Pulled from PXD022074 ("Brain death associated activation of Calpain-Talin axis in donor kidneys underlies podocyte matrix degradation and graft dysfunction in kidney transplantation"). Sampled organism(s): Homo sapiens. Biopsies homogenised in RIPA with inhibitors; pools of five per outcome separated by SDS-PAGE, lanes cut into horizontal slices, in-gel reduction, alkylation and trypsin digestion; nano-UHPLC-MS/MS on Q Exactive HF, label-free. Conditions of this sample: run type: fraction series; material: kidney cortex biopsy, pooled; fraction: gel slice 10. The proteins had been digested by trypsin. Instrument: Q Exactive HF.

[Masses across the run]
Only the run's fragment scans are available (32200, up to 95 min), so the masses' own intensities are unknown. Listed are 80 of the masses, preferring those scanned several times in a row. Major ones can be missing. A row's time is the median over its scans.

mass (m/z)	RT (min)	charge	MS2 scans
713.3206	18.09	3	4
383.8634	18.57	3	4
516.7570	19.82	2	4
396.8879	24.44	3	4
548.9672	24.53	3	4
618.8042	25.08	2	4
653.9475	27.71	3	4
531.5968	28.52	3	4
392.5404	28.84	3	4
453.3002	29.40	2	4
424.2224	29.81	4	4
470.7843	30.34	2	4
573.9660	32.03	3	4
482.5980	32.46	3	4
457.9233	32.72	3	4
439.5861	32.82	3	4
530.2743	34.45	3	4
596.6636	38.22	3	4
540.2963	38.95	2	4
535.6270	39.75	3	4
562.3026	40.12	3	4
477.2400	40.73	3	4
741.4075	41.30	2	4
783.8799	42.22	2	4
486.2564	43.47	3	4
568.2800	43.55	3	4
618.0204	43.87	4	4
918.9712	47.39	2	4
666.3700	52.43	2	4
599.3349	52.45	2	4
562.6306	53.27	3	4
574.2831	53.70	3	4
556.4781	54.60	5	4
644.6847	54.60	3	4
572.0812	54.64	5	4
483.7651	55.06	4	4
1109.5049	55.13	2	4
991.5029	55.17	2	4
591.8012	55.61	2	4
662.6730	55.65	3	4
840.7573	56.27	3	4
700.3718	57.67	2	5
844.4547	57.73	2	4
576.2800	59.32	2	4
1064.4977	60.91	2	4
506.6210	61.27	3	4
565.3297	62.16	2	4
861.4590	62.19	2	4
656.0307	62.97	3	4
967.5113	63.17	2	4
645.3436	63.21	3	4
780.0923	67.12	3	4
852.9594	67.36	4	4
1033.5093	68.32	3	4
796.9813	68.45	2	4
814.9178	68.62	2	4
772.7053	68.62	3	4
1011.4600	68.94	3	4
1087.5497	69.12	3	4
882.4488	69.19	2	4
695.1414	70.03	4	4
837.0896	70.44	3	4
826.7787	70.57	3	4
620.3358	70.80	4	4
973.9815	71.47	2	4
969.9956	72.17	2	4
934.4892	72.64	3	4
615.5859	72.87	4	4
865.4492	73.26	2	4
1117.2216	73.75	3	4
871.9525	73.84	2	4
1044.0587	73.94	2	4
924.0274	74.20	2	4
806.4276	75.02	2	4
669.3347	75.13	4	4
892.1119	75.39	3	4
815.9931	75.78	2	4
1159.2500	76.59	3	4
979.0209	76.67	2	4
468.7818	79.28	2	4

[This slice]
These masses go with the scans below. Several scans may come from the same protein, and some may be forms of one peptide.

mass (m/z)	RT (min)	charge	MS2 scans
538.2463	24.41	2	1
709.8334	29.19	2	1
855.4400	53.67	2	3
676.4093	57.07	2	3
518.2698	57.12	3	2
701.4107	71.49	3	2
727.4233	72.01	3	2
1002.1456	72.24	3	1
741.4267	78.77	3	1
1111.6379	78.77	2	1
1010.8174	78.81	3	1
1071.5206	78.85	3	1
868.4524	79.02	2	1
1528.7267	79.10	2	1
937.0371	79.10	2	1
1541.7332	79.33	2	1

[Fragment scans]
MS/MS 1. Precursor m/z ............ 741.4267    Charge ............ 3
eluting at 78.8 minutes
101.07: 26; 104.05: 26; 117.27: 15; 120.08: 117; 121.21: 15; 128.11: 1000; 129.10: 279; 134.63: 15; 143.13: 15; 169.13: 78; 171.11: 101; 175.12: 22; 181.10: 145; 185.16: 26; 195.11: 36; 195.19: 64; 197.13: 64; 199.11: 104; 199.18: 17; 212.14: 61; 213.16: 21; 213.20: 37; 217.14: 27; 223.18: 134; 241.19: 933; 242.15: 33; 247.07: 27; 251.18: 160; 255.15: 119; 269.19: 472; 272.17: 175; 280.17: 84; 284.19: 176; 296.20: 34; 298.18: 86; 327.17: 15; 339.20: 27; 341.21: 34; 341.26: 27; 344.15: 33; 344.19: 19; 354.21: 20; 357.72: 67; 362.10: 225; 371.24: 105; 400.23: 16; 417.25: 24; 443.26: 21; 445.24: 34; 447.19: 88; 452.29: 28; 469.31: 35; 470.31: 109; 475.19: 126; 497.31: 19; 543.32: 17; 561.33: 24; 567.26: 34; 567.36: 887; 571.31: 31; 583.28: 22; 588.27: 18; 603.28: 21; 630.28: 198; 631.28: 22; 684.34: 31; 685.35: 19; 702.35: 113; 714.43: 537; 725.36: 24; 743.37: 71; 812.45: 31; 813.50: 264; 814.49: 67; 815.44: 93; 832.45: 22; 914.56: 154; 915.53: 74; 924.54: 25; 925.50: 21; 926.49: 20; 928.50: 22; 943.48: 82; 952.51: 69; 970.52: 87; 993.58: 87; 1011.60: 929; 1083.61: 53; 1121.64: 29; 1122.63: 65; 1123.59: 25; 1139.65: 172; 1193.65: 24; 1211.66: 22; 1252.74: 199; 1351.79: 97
Proposed sequence: (+42.01)-LLMDDLKVLQPTVFPVVPR (highly likely, 90%)
What each peak is:
101.07 imm Q
104.05 imm M
120.08 imm F
128.11 a1
169.13 int(PV-CO)
171.11 int(PT-CO)
175.12 y1
181.10 int(PT-H2O)
185.16 int(VL-CO)
197.13 int(PV)
199.11 int(PT)
213.16 int(VL)
241.19 a2
242.15 int(LQ)
247.07 int(MD)
251.18 b2-H2O
255.15 y2-NH3
269.19 b2
272.17 y2
280.17 int(PTV-H2O)
284.19 y5(2+)
296.20 int(PVV)
298.18 int(PTV)
327.17 int(QPT)
339.20 int(LQP)
341.26 int(LKV)
344.15 int(DDL)
354.21 y3-NH3
357.72 y6(2+)
362.10 int(MDD)
371.24 y3
400.23 b3
443.26 int(VFPV)
445.24 int(PTVF)
469.31 int(KVLQ)
470.31 y4
475.19 int(LMDD)
497.31 y9-H2O(2+)
561.33 y10-H2O(2+)
567.36 y5
630.28 b5
714.43 y6
725.36 b6-H2O
743.37 b6
813.50 y7
914.56 y8
952.51 b8-H2O
970.52 b8
993.58 y9-H2O
1011.60 y9
1083.61 b9
1121.64 y10-H2O
1122.63 y10-NH3
1139.65 y10
1193.65 b10-H2O
1211.66 b10
1252.74 y11
1351.79 y12

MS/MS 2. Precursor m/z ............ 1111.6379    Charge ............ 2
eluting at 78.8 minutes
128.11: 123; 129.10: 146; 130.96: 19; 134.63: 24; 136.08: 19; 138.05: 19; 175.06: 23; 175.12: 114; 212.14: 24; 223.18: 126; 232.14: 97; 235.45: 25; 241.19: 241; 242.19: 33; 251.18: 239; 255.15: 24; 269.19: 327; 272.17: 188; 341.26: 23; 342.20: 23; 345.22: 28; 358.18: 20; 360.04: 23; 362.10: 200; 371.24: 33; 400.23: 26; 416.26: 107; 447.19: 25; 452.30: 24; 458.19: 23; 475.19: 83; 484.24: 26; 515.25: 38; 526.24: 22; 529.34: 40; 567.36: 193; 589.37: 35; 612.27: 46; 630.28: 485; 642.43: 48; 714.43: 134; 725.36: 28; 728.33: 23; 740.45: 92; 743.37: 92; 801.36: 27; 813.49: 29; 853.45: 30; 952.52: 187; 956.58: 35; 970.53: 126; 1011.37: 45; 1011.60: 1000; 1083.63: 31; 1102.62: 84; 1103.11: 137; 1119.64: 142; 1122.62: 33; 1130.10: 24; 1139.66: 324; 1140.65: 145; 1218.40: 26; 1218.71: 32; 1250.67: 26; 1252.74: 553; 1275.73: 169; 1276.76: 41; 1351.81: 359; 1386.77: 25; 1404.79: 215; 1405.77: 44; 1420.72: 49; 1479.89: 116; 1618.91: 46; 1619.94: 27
The same neutral mass as scan 1, at another charge and at about the same time. Shared peaks include that scan's y3, y5, y6, y7, y9, y10, y11 and y12.
Proposed sequence: (+42.01)-LLMDDLKVLQPTVFPVVPR (highly likely, 90%)
What each peak is:
128.11 a1
175.12 y1
241.19 a2
242.19 int(LK)
251.18 b2-H2O
255.15 y2-NH3
269.19 b2
272.17 y2
341.26 int(LKV)
362.10 int(MDD)
371.24 y3
400.23 b3
452.30 y4-H2O
475.19 int(LMDD)
515.25 b4
567.36 y5
612.27 b5-H2O
630.28 b5
714.43 y6
725.36 b6-H2O
740.45 y13(2+)
743.37 b6
813.49 y7
853.45 b7-H2O
952.52 b8-H2O
970.53 b8
1011.60 y9
1083.63 b9
1102.62 parent-H2O(2+)
1103.11 parent-NH3(2+)
1122.62 y10-NH3
1139.66 y10
1252.74 y11
1351.81 y12
1479.89 y13

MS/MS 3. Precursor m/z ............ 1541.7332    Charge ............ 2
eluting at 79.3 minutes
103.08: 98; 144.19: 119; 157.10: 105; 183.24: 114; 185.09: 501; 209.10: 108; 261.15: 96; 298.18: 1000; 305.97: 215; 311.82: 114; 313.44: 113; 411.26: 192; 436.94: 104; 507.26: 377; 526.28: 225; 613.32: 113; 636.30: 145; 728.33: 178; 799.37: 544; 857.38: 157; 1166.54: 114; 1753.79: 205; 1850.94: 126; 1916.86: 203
Proposed sequence: (+26.02)-SALLDSDEPLVYFYDDVTTLYEGFQR (about even, 40%)
What each peak is:
157.10 a2
185.09 b2
298.18 b3
411.26 b4
507.26 y4
526.28 b5
613.32 b6
636.30 y5
728.33 b7
799.37 y6
857.38 b8
1753.79 y14
1916.86 y15

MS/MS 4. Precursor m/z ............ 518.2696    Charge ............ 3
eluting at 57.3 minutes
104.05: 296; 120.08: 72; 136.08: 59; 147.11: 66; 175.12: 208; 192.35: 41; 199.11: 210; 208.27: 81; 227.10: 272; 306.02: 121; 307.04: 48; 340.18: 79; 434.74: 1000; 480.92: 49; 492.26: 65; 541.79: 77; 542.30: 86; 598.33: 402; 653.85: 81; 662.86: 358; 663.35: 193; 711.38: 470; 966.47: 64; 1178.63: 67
Proposed sequence: MPELVDFRQYVR (almost certain, 99%)
What each peak is:
104.05 imm M
120.08 imm F
136.08 imm Y
175.12 y1
199.11 int(PE-CO)
227.10 int(PE)
340.18 int(PEL)
434.74 y6(2+)
492.26 y7(2+)
541.79 y8(2+)
542.30 y8(2+) M+1
598.33 y9(2+)
653.85 y10-H2O(2+)
662.86 y10(2+)
711.38 y11(2+)
966.47 y7-NH3
1178.63 y9-NH3

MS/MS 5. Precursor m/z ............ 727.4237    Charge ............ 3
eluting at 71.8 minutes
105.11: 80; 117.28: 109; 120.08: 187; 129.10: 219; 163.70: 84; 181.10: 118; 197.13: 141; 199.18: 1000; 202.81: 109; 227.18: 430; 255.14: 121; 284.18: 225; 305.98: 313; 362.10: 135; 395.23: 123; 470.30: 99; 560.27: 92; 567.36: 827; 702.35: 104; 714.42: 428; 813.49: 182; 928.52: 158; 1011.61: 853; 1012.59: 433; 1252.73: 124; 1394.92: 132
Relative to scan 1, the neutral mass is about 42.01 Da lighter. Recurring here: that scan's y4, y5, y5(2+), y6, y7, y9 and y11. Shifted by that mass: that scan's b2 to 227.18, b8 to 928.52.
Proposed sequence: LLMDDLKVLQPTVFPVVPR (highly likely, 90%)
What each peak is:
120.08 imm F
197.13 int(PV)
199.18 a2
227.18 b2
255.14 y2-NH3
284.18 y5(2+)
470.30 y4
567.36 y5
714.42 y6
813.49 y7
928.52 b8
1011.61 y9
1252.73 y11

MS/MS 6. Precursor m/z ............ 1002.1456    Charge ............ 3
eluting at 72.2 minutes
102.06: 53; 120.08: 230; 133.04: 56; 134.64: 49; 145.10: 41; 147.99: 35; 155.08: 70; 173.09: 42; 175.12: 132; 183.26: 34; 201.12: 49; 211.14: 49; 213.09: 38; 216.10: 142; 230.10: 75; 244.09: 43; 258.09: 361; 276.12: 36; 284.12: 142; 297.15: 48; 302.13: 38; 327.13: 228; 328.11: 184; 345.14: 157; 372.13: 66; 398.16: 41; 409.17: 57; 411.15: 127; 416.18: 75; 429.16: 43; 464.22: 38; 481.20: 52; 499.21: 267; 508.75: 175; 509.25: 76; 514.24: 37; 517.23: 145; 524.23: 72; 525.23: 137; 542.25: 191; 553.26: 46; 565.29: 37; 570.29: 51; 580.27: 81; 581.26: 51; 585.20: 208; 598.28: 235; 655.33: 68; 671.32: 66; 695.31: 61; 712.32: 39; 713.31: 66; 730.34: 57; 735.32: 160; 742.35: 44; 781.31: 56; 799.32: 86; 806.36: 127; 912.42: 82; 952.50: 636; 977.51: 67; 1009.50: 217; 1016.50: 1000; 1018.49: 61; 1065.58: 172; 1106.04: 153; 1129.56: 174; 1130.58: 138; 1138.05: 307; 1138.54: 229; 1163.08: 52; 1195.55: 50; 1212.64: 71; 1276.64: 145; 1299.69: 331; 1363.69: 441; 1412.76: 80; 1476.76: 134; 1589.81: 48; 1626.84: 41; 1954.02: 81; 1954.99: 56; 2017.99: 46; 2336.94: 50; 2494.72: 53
Proposed sequence: ATENTVNPC(+57.02)PDDTLISFLPLAHM(+15.99)FER (almost certain, 99%)
What each peak is:
102.06 imm E
120.08 imm F
133.04 imm C(cam)
145.10 a2
155.08 b2-H2O
173.09 b2
175.12 y1
201.12 int(TV)
211.14 int(LP)
213.09 int(PD)
216.10 int(NT)
230.10 int(PC(+57.02)-CO)
244.09 int(EN)
258.09 int(PC(+57.02))
284.12 b3-H2O
302.13 b3
327.13 int(TEN-H2O)
328.11 int(PDD)
345.14 int(TEN)
372.13 int(NPC(+57.02))
398.16 b4-H2O
416.18 b4
429.16 int(PDDT)
499.21 b5-H2O
508.75 y8(2+)
517.23 b5
542.25 int(PDDTL)
565.29 y9(2+)
585.20 int(PC(+57.02)PDD)
598.28 y4
655.33 int(PDDTLI)
671.32 y5-CH4SO
712.32 b7-H2O
713.31 b7-NH3
730.34 b7
735.32 y5
806.36 y6
952.50 y8-CH4SO
977.51 y17-CH4SO(2+)
1009.50 y17(2+)
1016.50 y8
1065.58 y9-CH4SO
1129.56 y19-NH3(2+)
1138.05 y19(2+)
1195.55 b22-NH3(2+)
1276.64 y10
1299.69 y11-CH4SO
1363.69 y11
1412.76 y12-CH4SO
1476.76 y12
1954.02 y17-CH4SO
2017.99 y17

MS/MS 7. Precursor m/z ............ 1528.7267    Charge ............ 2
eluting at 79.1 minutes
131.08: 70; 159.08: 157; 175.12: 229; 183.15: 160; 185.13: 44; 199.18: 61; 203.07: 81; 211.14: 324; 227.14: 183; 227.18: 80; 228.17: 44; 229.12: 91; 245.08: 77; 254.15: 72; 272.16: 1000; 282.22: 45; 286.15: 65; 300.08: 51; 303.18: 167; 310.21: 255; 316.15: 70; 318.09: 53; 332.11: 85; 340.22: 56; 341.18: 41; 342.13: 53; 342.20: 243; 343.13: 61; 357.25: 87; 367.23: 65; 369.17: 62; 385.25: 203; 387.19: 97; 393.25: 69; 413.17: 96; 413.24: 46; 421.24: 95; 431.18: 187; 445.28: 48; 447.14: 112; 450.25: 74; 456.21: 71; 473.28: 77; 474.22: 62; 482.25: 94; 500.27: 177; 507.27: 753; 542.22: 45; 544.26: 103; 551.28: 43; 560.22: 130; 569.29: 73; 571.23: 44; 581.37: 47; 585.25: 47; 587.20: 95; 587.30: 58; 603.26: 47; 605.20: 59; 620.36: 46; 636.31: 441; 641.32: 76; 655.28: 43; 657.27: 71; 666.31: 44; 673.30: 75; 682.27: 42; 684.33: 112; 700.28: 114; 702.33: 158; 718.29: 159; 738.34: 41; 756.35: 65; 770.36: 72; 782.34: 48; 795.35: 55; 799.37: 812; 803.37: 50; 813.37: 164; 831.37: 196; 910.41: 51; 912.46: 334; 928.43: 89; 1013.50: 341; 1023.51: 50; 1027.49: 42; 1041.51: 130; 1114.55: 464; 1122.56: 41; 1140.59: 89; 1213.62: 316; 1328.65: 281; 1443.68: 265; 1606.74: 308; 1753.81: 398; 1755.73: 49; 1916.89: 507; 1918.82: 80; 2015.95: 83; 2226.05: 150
Proposed sequence: SALLDSDEPLVYFYDDVTTLYEGFQR (almost certain, 99%)
What each peak is:
131.08 a2
159.08 b2
175.12 y1
183.15 int(PL-CO)
185.13 int(AL)
199.18 int(LL-CO)
203.07 int(DS)
211.14 int(PL)
227.18 int(LL)
229.12 int(LD)
245.08 int(DE)
254.15 b3-H2O
272.16 b3
286.15 y2-NH3
300.08 int(DSD-H2O)
303.18 y2
310.21 int(PLV)
316.15 int(LDS)
318.09 int(DSD)
332.11 int(SDE)
342.20 int(LLD)
357.25 a4
367.23 b4-H2O
385.25 b4
413.24 int(ALLD)
431.18 int(LDSD)
447.14 int(DSDE)
450.25 y3
473.28 int(PLVY)
500.27 b5
507.27 y4
569.29 b6-H2O
587.30 b6
636.31 y5
684.33 b7-H2O
702.33 b7
782.34 y6-NH3
799.37 y6
803.37 a8
813.37 b8-H2O
831.37 b8
910.41 b9-H2O
912.46 y7
928.43 b9
1013.50 y8
1023.51 b10-H2O
1041.51 b10
1114.55 y9
1122.56 b11-H2O
1140.59 b11
1213.62 y10
1328.65 y11
1443.68 y12
1606.74 y13
1753.81 y14
1916.89 y15
2015.95 y16

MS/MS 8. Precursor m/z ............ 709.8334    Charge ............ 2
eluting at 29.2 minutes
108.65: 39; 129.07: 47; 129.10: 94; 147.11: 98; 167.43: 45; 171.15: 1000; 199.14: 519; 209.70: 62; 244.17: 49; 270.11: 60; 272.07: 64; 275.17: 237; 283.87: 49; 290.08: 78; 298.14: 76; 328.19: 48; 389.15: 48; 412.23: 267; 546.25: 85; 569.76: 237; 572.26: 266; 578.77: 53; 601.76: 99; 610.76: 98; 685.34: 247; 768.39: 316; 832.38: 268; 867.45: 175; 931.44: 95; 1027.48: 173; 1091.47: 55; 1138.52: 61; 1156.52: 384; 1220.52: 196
Proposed sequence: VVEC(+57.02)VM(+15.99)LC(+57.02)HGAK (almost certain, 99%)
What each peak is:
129.07 int(GA)
129.10 y1-H2O
147.11 y1
171.15 a2
199.14 b2
272.07 int(EC(+57.02)-H2O)
275.17 y3
290.08 int(EC(+57.02))
328.19 b3
412.23 y4
546.25 y9(2+)
572.26 y5
578.77 y10-CH4SO(2+)
601.76 y10-H2O(2+)
610.76 y10(2+)
685.34 y6
832.38 y7
867.45 y8-CH4SO
931.44 y8
1027.48 y9-CH4SO
1091.47 y9
1156.52 y10-CH4SO
1220.52 y10

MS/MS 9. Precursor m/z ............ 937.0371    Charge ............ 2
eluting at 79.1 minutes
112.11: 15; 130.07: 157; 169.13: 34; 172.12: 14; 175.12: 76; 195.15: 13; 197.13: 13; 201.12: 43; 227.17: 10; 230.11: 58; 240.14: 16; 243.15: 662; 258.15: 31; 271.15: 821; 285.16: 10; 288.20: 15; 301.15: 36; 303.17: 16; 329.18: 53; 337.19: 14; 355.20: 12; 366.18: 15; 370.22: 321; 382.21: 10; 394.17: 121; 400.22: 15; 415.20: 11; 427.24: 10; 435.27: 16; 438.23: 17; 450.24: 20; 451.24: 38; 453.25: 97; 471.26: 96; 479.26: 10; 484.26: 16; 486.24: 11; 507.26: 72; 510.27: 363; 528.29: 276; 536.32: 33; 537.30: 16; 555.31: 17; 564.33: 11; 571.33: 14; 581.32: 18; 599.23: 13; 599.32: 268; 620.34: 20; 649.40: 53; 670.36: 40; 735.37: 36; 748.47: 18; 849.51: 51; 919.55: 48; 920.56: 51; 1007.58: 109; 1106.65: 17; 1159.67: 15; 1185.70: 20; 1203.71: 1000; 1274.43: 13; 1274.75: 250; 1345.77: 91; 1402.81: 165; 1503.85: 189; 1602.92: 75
Proposed sequence: (+26.02)-LMVTGAAPVSATVLTFLR (highly likely, 90%)
What each peak is:
112.11 a1
169.13 int(PV-CO)
175.12 y1
197.13 int(PV)
201.12 int(VT)
230.11 int(TGA)
240.14 int(AAP)
243.15 a2
258.15 int(VTG)
271.15 b2
288.20 y2
301.15 int(TGAA)
329.18 int(VTGA)
355.20 int(APVS)
370.22 b3
435.27 y3
453.25 b4-H2O
471.26 b4
510.27 b5-H2O
528.29 b5
536.32 y4
571.33 a6
581.32 b6-H2O
599.32 b6
649.40 y5
670.36 b7
748.47 y6
849.51 y7
920.56 y8
1007.58 y9
1106.65 y10
1185.70 y11-H2O
1203.71 y11
1274.75 y12
1345.77 y13
1402.81 y14
1503.85 y15
1602.92 y16

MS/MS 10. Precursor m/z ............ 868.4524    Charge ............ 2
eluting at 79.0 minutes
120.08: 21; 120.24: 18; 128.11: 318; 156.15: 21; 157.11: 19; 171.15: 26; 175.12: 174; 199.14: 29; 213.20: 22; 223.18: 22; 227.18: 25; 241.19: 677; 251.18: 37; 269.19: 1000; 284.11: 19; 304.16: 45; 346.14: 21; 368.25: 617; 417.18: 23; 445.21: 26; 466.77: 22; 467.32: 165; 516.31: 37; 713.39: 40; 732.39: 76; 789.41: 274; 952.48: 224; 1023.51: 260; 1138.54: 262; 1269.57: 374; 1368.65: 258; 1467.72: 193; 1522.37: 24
Proposed sequence: (+42.01)-IIVVMDAYGSELVER (highly likely, 85%)
What each peak is:
128.11 a1
157.11 y1-H2O
171.15 int(VV-CO)
175.12 y1
199.14 int(VV)
241.19 a2
251.18 b2-H2O
269.19 b2
304.16 y2
346.14 int(VMD)
368.25 b3
417.18 int(VMDA)
445.21 int(VVMD)
467.32 b4
516.31 y4
713.39 b6
732.39 y6
789.41 y7
952.48 y8
1023.51 y9
1138.54 y10
1269.57 y11
1368.65 y12
1467.72 y13

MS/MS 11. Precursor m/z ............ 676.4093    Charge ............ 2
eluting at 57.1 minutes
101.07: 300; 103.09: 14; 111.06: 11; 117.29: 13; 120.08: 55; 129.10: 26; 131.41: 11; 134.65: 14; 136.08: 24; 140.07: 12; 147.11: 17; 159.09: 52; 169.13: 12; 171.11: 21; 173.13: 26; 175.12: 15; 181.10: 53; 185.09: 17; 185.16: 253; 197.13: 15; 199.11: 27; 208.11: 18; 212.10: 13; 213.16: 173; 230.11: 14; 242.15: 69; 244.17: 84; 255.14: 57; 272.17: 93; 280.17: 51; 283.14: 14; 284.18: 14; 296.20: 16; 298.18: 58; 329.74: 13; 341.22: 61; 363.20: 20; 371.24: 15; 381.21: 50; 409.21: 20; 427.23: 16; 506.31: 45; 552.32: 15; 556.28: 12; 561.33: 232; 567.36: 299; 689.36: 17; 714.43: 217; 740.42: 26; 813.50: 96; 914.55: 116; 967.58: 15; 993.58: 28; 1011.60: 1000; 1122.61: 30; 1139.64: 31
Compared with scan 5, this peptide measures about 828.45 Da lighter. Recurring here: that scan's y5, y6, y7 and y9.
Proposed sequence: VLQPTVFPVVPR (almost certain, 99%)
What each peak is:
101.07 imm Q
120.08 imm F
169.13 int(PV-CO)
171.11 int(PT-CO)
175.12 y1
181.10 int(PT-H2O)
185.16 a2
197.13 int(PV)
199.11 int(PT)
213.16 b2
242.15 int(LQ)
255.14 y2-NH3
272.17 y2
280.17 int(PTV-H2O)
296.20 int(PVV)
298.18 int(PTV)
341.22 b3
371.24 y3
506.31 y9(2+)
561.33 y10-H2O(2+)
567.36 y5
714.43 y6
813.50 y7
914.55 y8
993.58 y9-H2O
1011.60 y9
1122.61 y10-NH3
1139.64 y10

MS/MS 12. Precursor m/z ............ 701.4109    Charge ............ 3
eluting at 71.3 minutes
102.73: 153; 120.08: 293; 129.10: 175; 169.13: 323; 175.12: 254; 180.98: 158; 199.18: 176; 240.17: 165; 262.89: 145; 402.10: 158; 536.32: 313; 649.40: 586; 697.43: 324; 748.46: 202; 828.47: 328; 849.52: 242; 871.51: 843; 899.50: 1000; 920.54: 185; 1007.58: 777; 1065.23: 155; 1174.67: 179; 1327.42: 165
Relative to scan 9, the neutral mass is about 229.15 Da heavier. The peaks in common include that scan's y1, y4, y5, y6, y7, y8 and y9. Shifted by that mass: that scan's b6 to 828.47 (b8 here), b7 to 899.50 (b9 here).
Proposed sequence: VRLMVTGAAPVSATVLTFLR (highly likely, 90%)
What each peak is:
120.08 b2-NH3(2+)
175.12 y1
536.32 y4
649.40 y5
748.46 y6
828.47 b8
849.52 y7
871.51 a9
899.50 b9
920.54 y8
1007.58 y9

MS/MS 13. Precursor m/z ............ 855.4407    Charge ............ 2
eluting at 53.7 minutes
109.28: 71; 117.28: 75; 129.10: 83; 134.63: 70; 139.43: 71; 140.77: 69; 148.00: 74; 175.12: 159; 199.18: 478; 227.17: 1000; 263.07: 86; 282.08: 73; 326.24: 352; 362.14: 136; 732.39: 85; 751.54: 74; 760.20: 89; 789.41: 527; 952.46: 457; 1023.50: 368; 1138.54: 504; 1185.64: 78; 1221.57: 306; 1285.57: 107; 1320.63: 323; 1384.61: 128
Against scan 10, this peptide measures about 26.02 Da lighter. Shared peaks include scan 10's y1, y6, y7, y8, y9 and y10.
Proposed sequence: IIVVM(+15.99)DAYGSELVER (almost certain, 99%)
What each peak is:
175.12 y1
199.18 a2
227.17 b2
263.07 int(M(+15.99)D)
326.24 b3
362.14 int(VM(+15.99)D)
732.39 y6
789.41 y7
952.46 y8
1023.50 y9
1138.54 y10
1285.57 y11

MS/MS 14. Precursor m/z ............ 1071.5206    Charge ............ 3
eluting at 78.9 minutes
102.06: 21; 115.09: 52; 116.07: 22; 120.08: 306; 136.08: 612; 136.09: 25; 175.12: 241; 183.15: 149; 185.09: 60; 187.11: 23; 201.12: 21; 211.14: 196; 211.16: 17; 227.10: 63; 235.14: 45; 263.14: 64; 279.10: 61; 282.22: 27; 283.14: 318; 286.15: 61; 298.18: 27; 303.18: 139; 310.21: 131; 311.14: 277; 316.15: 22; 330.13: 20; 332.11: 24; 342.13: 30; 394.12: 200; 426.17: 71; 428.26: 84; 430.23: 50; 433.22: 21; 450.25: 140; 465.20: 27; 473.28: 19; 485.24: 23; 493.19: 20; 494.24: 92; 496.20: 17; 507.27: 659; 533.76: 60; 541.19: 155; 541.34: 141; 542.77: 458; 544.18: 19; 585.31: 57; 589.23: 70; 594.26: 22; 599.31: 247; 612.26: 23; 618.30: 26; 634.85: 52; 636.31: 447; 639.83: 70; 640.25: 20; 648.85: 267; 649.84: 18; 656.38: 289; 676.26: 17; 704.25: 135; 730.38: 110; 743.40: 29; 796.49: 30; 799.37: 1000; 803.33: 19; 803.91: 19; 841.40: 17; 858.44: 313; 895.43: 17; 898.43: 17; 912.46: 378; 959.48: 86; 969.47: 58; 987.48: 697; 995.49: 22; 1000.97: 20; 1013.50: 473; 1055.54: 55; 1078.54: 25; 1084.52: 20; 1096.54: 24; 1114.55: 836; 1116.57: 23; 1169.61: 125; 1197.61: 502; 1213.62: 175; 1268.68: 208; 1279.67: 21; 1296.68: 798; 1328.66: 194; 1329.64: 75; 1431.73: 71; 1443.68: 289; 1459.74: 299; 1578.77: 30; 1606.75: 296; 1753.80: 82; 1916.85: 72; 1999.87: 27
Relative to scan 7, the neutral mass is about 156.10 Da heavier. The peaks in common include that scan's y7, y8, y9, y10, y11, y12, y13 and y14. Moved by the same mass: scan 7's b3 to 428.26 (b4 here), b4 to 541.34 (b5 here), b5 to 656.38 (b6 here), b6 to 743.40 (b7 here), b7 to 858.44 (b8 here).
Proposed sequence: RSALLDSDEPLVYFYDDVTTLYEGFQR (almost certain, 99%)
What each peak is:
102.06 imm E
120.08 imm F
136.08 imm Y
175.12 y1
183.15 int(PL-CO)
201.12 int(VT)
211.14 int(PL)
227.10 int(EP)
235.14 int(VY-CO)
263.14 int(VY)
279.10 int(YD)
283.14 int(YF-CO)
286.15 y2-NH3
303.18 y2
310.21 int(PLV)
311.14 int(YF)
330.13 int(DDV)
332.11 int(SDE)
342.13 int(DEP)
394.12 int(YDD)
426.17 int(FYD)
428.26 b4
433.22 y3-NH3
450.25 y3
485.24 b9-H2O(2+)
493.19 int(YDDV)
494.24 b9(2+)
507.27 y4
533.76 b10-H2O(2+)
541.19 int(FYDD)
541.34 b5
542.77 b10(2+)
589.23 int(YFYD)
599.31 b11(2+)
618.30 y5-H2O
636.31 y5
639.83 b12-H2O(2+)
648.85 b12(2+)
656.38 b6
730.38 b13(2+)
743.40 b7
799.37 y6
803.91 b14(2+)
841.40 b8-NH3
858.44 b8
895.43 y7-NH3
912.46 y7
959.48 a9
969.47 b9-H2O
987.48 b9
995.49 y8-H2O
1013.50 y8
1084.52 b10
1096.54 y9-H2O
1114.55 y9
1169.61 a11
1197.61 b11
1213.62 y10
1268.68 a12
1296.68 b12
1328.66 y11
1443.68 y12
1459.74 b13
1606.75 y13
1753.80 y14

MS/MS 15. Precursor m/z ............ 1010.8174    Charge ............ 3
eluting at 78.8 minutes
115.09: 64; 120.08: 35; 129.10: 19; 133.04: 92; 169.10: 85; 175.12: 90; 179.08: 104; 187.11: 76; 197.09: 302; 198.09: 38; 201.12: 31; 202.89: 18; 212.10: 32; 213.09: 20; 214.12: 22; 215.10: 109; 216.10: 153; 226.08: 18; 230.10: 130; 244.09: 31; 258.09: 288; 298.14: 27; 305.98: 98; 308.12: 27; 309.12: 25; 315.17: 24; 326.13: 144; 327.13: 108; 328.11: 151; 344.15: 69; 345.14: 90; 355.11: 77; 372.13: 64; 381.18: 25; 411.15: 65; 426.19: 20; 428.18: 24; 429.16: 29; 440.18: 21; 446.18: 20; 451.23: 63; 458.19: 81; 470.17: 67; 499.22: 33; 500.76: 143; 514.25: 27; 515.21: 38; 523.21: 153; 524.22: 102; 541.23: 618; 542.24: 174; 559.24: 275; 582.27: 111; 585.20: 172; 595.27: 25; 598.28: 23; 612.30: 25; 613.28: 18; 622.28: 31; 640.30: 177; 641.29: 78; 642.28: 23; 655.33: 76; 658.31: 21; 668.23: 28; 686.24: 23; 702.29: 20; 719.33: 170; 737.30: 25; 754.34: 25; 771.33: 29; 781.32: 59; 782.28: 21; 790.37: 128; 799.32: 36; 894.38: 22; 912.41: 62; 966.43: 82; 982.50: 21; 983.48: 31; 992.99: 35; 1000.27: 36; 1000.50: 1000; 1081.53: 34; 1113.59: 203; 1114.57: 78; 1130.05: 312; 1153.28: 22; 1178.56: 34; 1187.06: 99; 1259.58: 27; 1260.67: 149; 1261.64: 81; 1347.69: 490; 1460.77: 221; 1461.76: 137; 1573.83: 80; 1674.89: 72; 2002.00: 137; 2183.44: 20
Proposed sequence: (+42.01)-ATENTVNPC(+57.02)PDDTLISFLPLAHMFER (highly likely, 90%)
What each peak is:
120.08 imm F
133.04 imm C(cam)
175.12 y1
187.11 a2
197.09 b2-H2O
198.09 int(NT-H2O)
201.12 int(TV)
212.10 int(NP)
213.09 int(PD)
214.12 int(VN)
215.10 b2
216.10 int(NT)
226.08 int(EN-H2O)
230.10 int(PC(+57.02)-CO)
244.09 int(EN)
258.09 int(PC(+57.02))
315.17 int(NTV)
326.13 b3-H2O
327.13 int(TEN-H2O)
328.11 int(PDD)
344.15 b3
345.14 int(TEN)
372.13 int(NPC(+57.02))
429.16 int(PDDT)
440.18 b4-H2O
451.23 y3
458.19 b4
470.17 int(PC(+57.02)PD)
500.76 y8(2+)
541.23 b5-H2O
559.24 b5
582.27 y4
585.20 int(PC(+57.02)PDD)
640.30 b6-H2O
655.33 int(PDDTLI)
658.31 b6
719.33 y5
754.34 b7-H2O
790.37 y6
982.50 y8-H2O
983.48 y8-NH3
992.99 y17-NH3(2+)
1000.50 y8
1081.53 y18(2+)
1113.59 y9
1130.05 y19(2+)
1178.56 y20-NH3(2+)
1187.06 y20(2+)
1260.67 y10
1347.69 y11
1460.77 y12
1674.89 y14
2002.00 y17

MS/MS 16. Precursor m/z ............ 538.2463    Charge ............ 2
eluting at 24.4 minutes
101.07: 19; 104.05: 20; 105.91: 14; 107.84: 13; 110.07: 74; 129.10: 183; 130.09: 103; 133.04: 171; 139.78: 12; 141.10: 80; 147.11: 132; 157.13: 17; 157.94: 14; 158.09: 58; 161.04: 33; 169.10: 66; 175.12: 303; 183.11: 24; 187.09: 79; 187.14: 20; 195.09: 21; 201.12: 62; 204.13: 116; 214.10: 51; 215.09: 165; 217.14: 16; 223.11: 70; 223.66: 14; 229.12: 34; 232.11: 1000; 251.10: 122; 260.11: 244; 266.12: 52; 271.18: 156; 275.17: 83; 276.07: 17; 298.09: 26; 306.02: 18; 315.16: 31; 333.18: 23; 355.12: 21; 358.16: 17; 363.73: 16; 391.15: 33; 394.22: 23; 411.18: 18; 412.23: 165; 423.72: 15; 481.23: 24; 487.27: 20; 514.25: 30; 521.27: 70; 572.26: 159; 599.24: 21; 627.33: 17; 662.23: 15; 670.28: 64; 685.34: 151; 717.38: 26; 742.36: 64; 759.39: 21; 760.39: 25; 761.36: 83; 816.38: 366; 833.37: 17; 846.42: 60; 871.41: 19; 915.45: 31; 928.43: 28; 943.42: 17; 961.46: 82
Against scan 8, this peptide measures about 343.17 Da lighter. Shared peaks include scan 8's y1, y3, y4, y5 and y6.
Proposed sequence: C(+57.02)VMLC(+57.02)HGAK (almost certain, 99%)
What each peak is:
104.05 imm M
110.07 imm H
129.10 y1-H2O
130.09 y1-NH3
133.04 a1
147.11 y1
195.09 int(HG)
201.12 y2-NH3
232.11 a2
260.11 b2
266.12 int(HGA)
275.17 y3
298.09 int(C(+57.02)H)
355.12 int(C(+57.02)HG)
391.15 b3
394.22 y4-H2O
411.18 int(LC(+57.02)H)
412.23 y4
572.26 y5
685.34 y6
816.38 y7
915.45 y8
Probable second peptide in the scan: LDELRDEGK (2+), giving y2 204.13, b2 229.12, y3 333.18, b3 358.16, b7 871.41, y8 961.46

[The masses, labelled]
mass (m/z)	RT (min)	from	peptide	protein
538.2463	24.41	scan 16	C(+57.02)VMLC(+57.02)HGAK	ACSL1
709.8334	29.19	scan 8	VVEC(+57.02)VM(+15.99)LC(+57.02)HGAK	ACSL1
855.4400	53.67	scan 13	IIVVM(+15.99)DAYGSELVER	ACSL1
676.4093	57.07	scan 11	VLQPTVFPVVPR	ACSL1
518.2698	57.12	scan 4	MPELVDFRQYVR	ACSL1
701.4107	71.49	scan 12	VRLMVTGAAPVSATVLTFLR	ACSL1
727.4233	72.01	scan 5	LLMDDLKVLQPTVFPVVPR	ACSL1
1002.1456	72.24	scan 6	ATENTVNPC(+57.02)PDDTLISFLPLAHM(+15.99)FER	ACSL1
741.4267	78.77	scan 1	(+42.01)-LLMDDLKVLQPTVFPVVPR	ACSL1
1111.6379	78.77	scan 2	(+42.01)-LLMDDLKVLQPTVFPVVPR	ACSL1
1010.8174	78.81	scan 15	(+42.01)-ATENTVNPC(+57.02)PDDTLISFLPLAHMFER	ACSL1
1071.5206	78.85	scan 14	RSALLDSDEPLVYFYDDVTTLYEGFQR	ACSL1
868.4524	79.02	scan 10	(+42.01)-IIVVMDAYGSELVER	ACSL1
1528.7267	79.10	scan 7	SALLDSDEPLVYFYDDVTTLYEGFQR	ACSL1
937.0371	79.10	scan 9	(+26.02)-LMVTGAAPVSATVLTFLR	ACSL1
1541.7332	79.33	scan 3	(+26.02)-SALLDSDEPLVYFYDDVTTLYEGFQR (only a guess)	ACSL1, if the peptide is right

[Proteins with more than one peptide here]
- Scans 1, 2, 4, 5, 6, 7, 8, 9, 10, 11, 12, 13, 14, 15 and 16: 11 peptides of Long-chain-fatty-acid--CoA ligase 1 (ACSL1, P33121). These scans cover residues 12-23, 72-98, 223-237, 303-340, 350-368 and 428-447 of its 698 residues. Scan 3 may belong here too.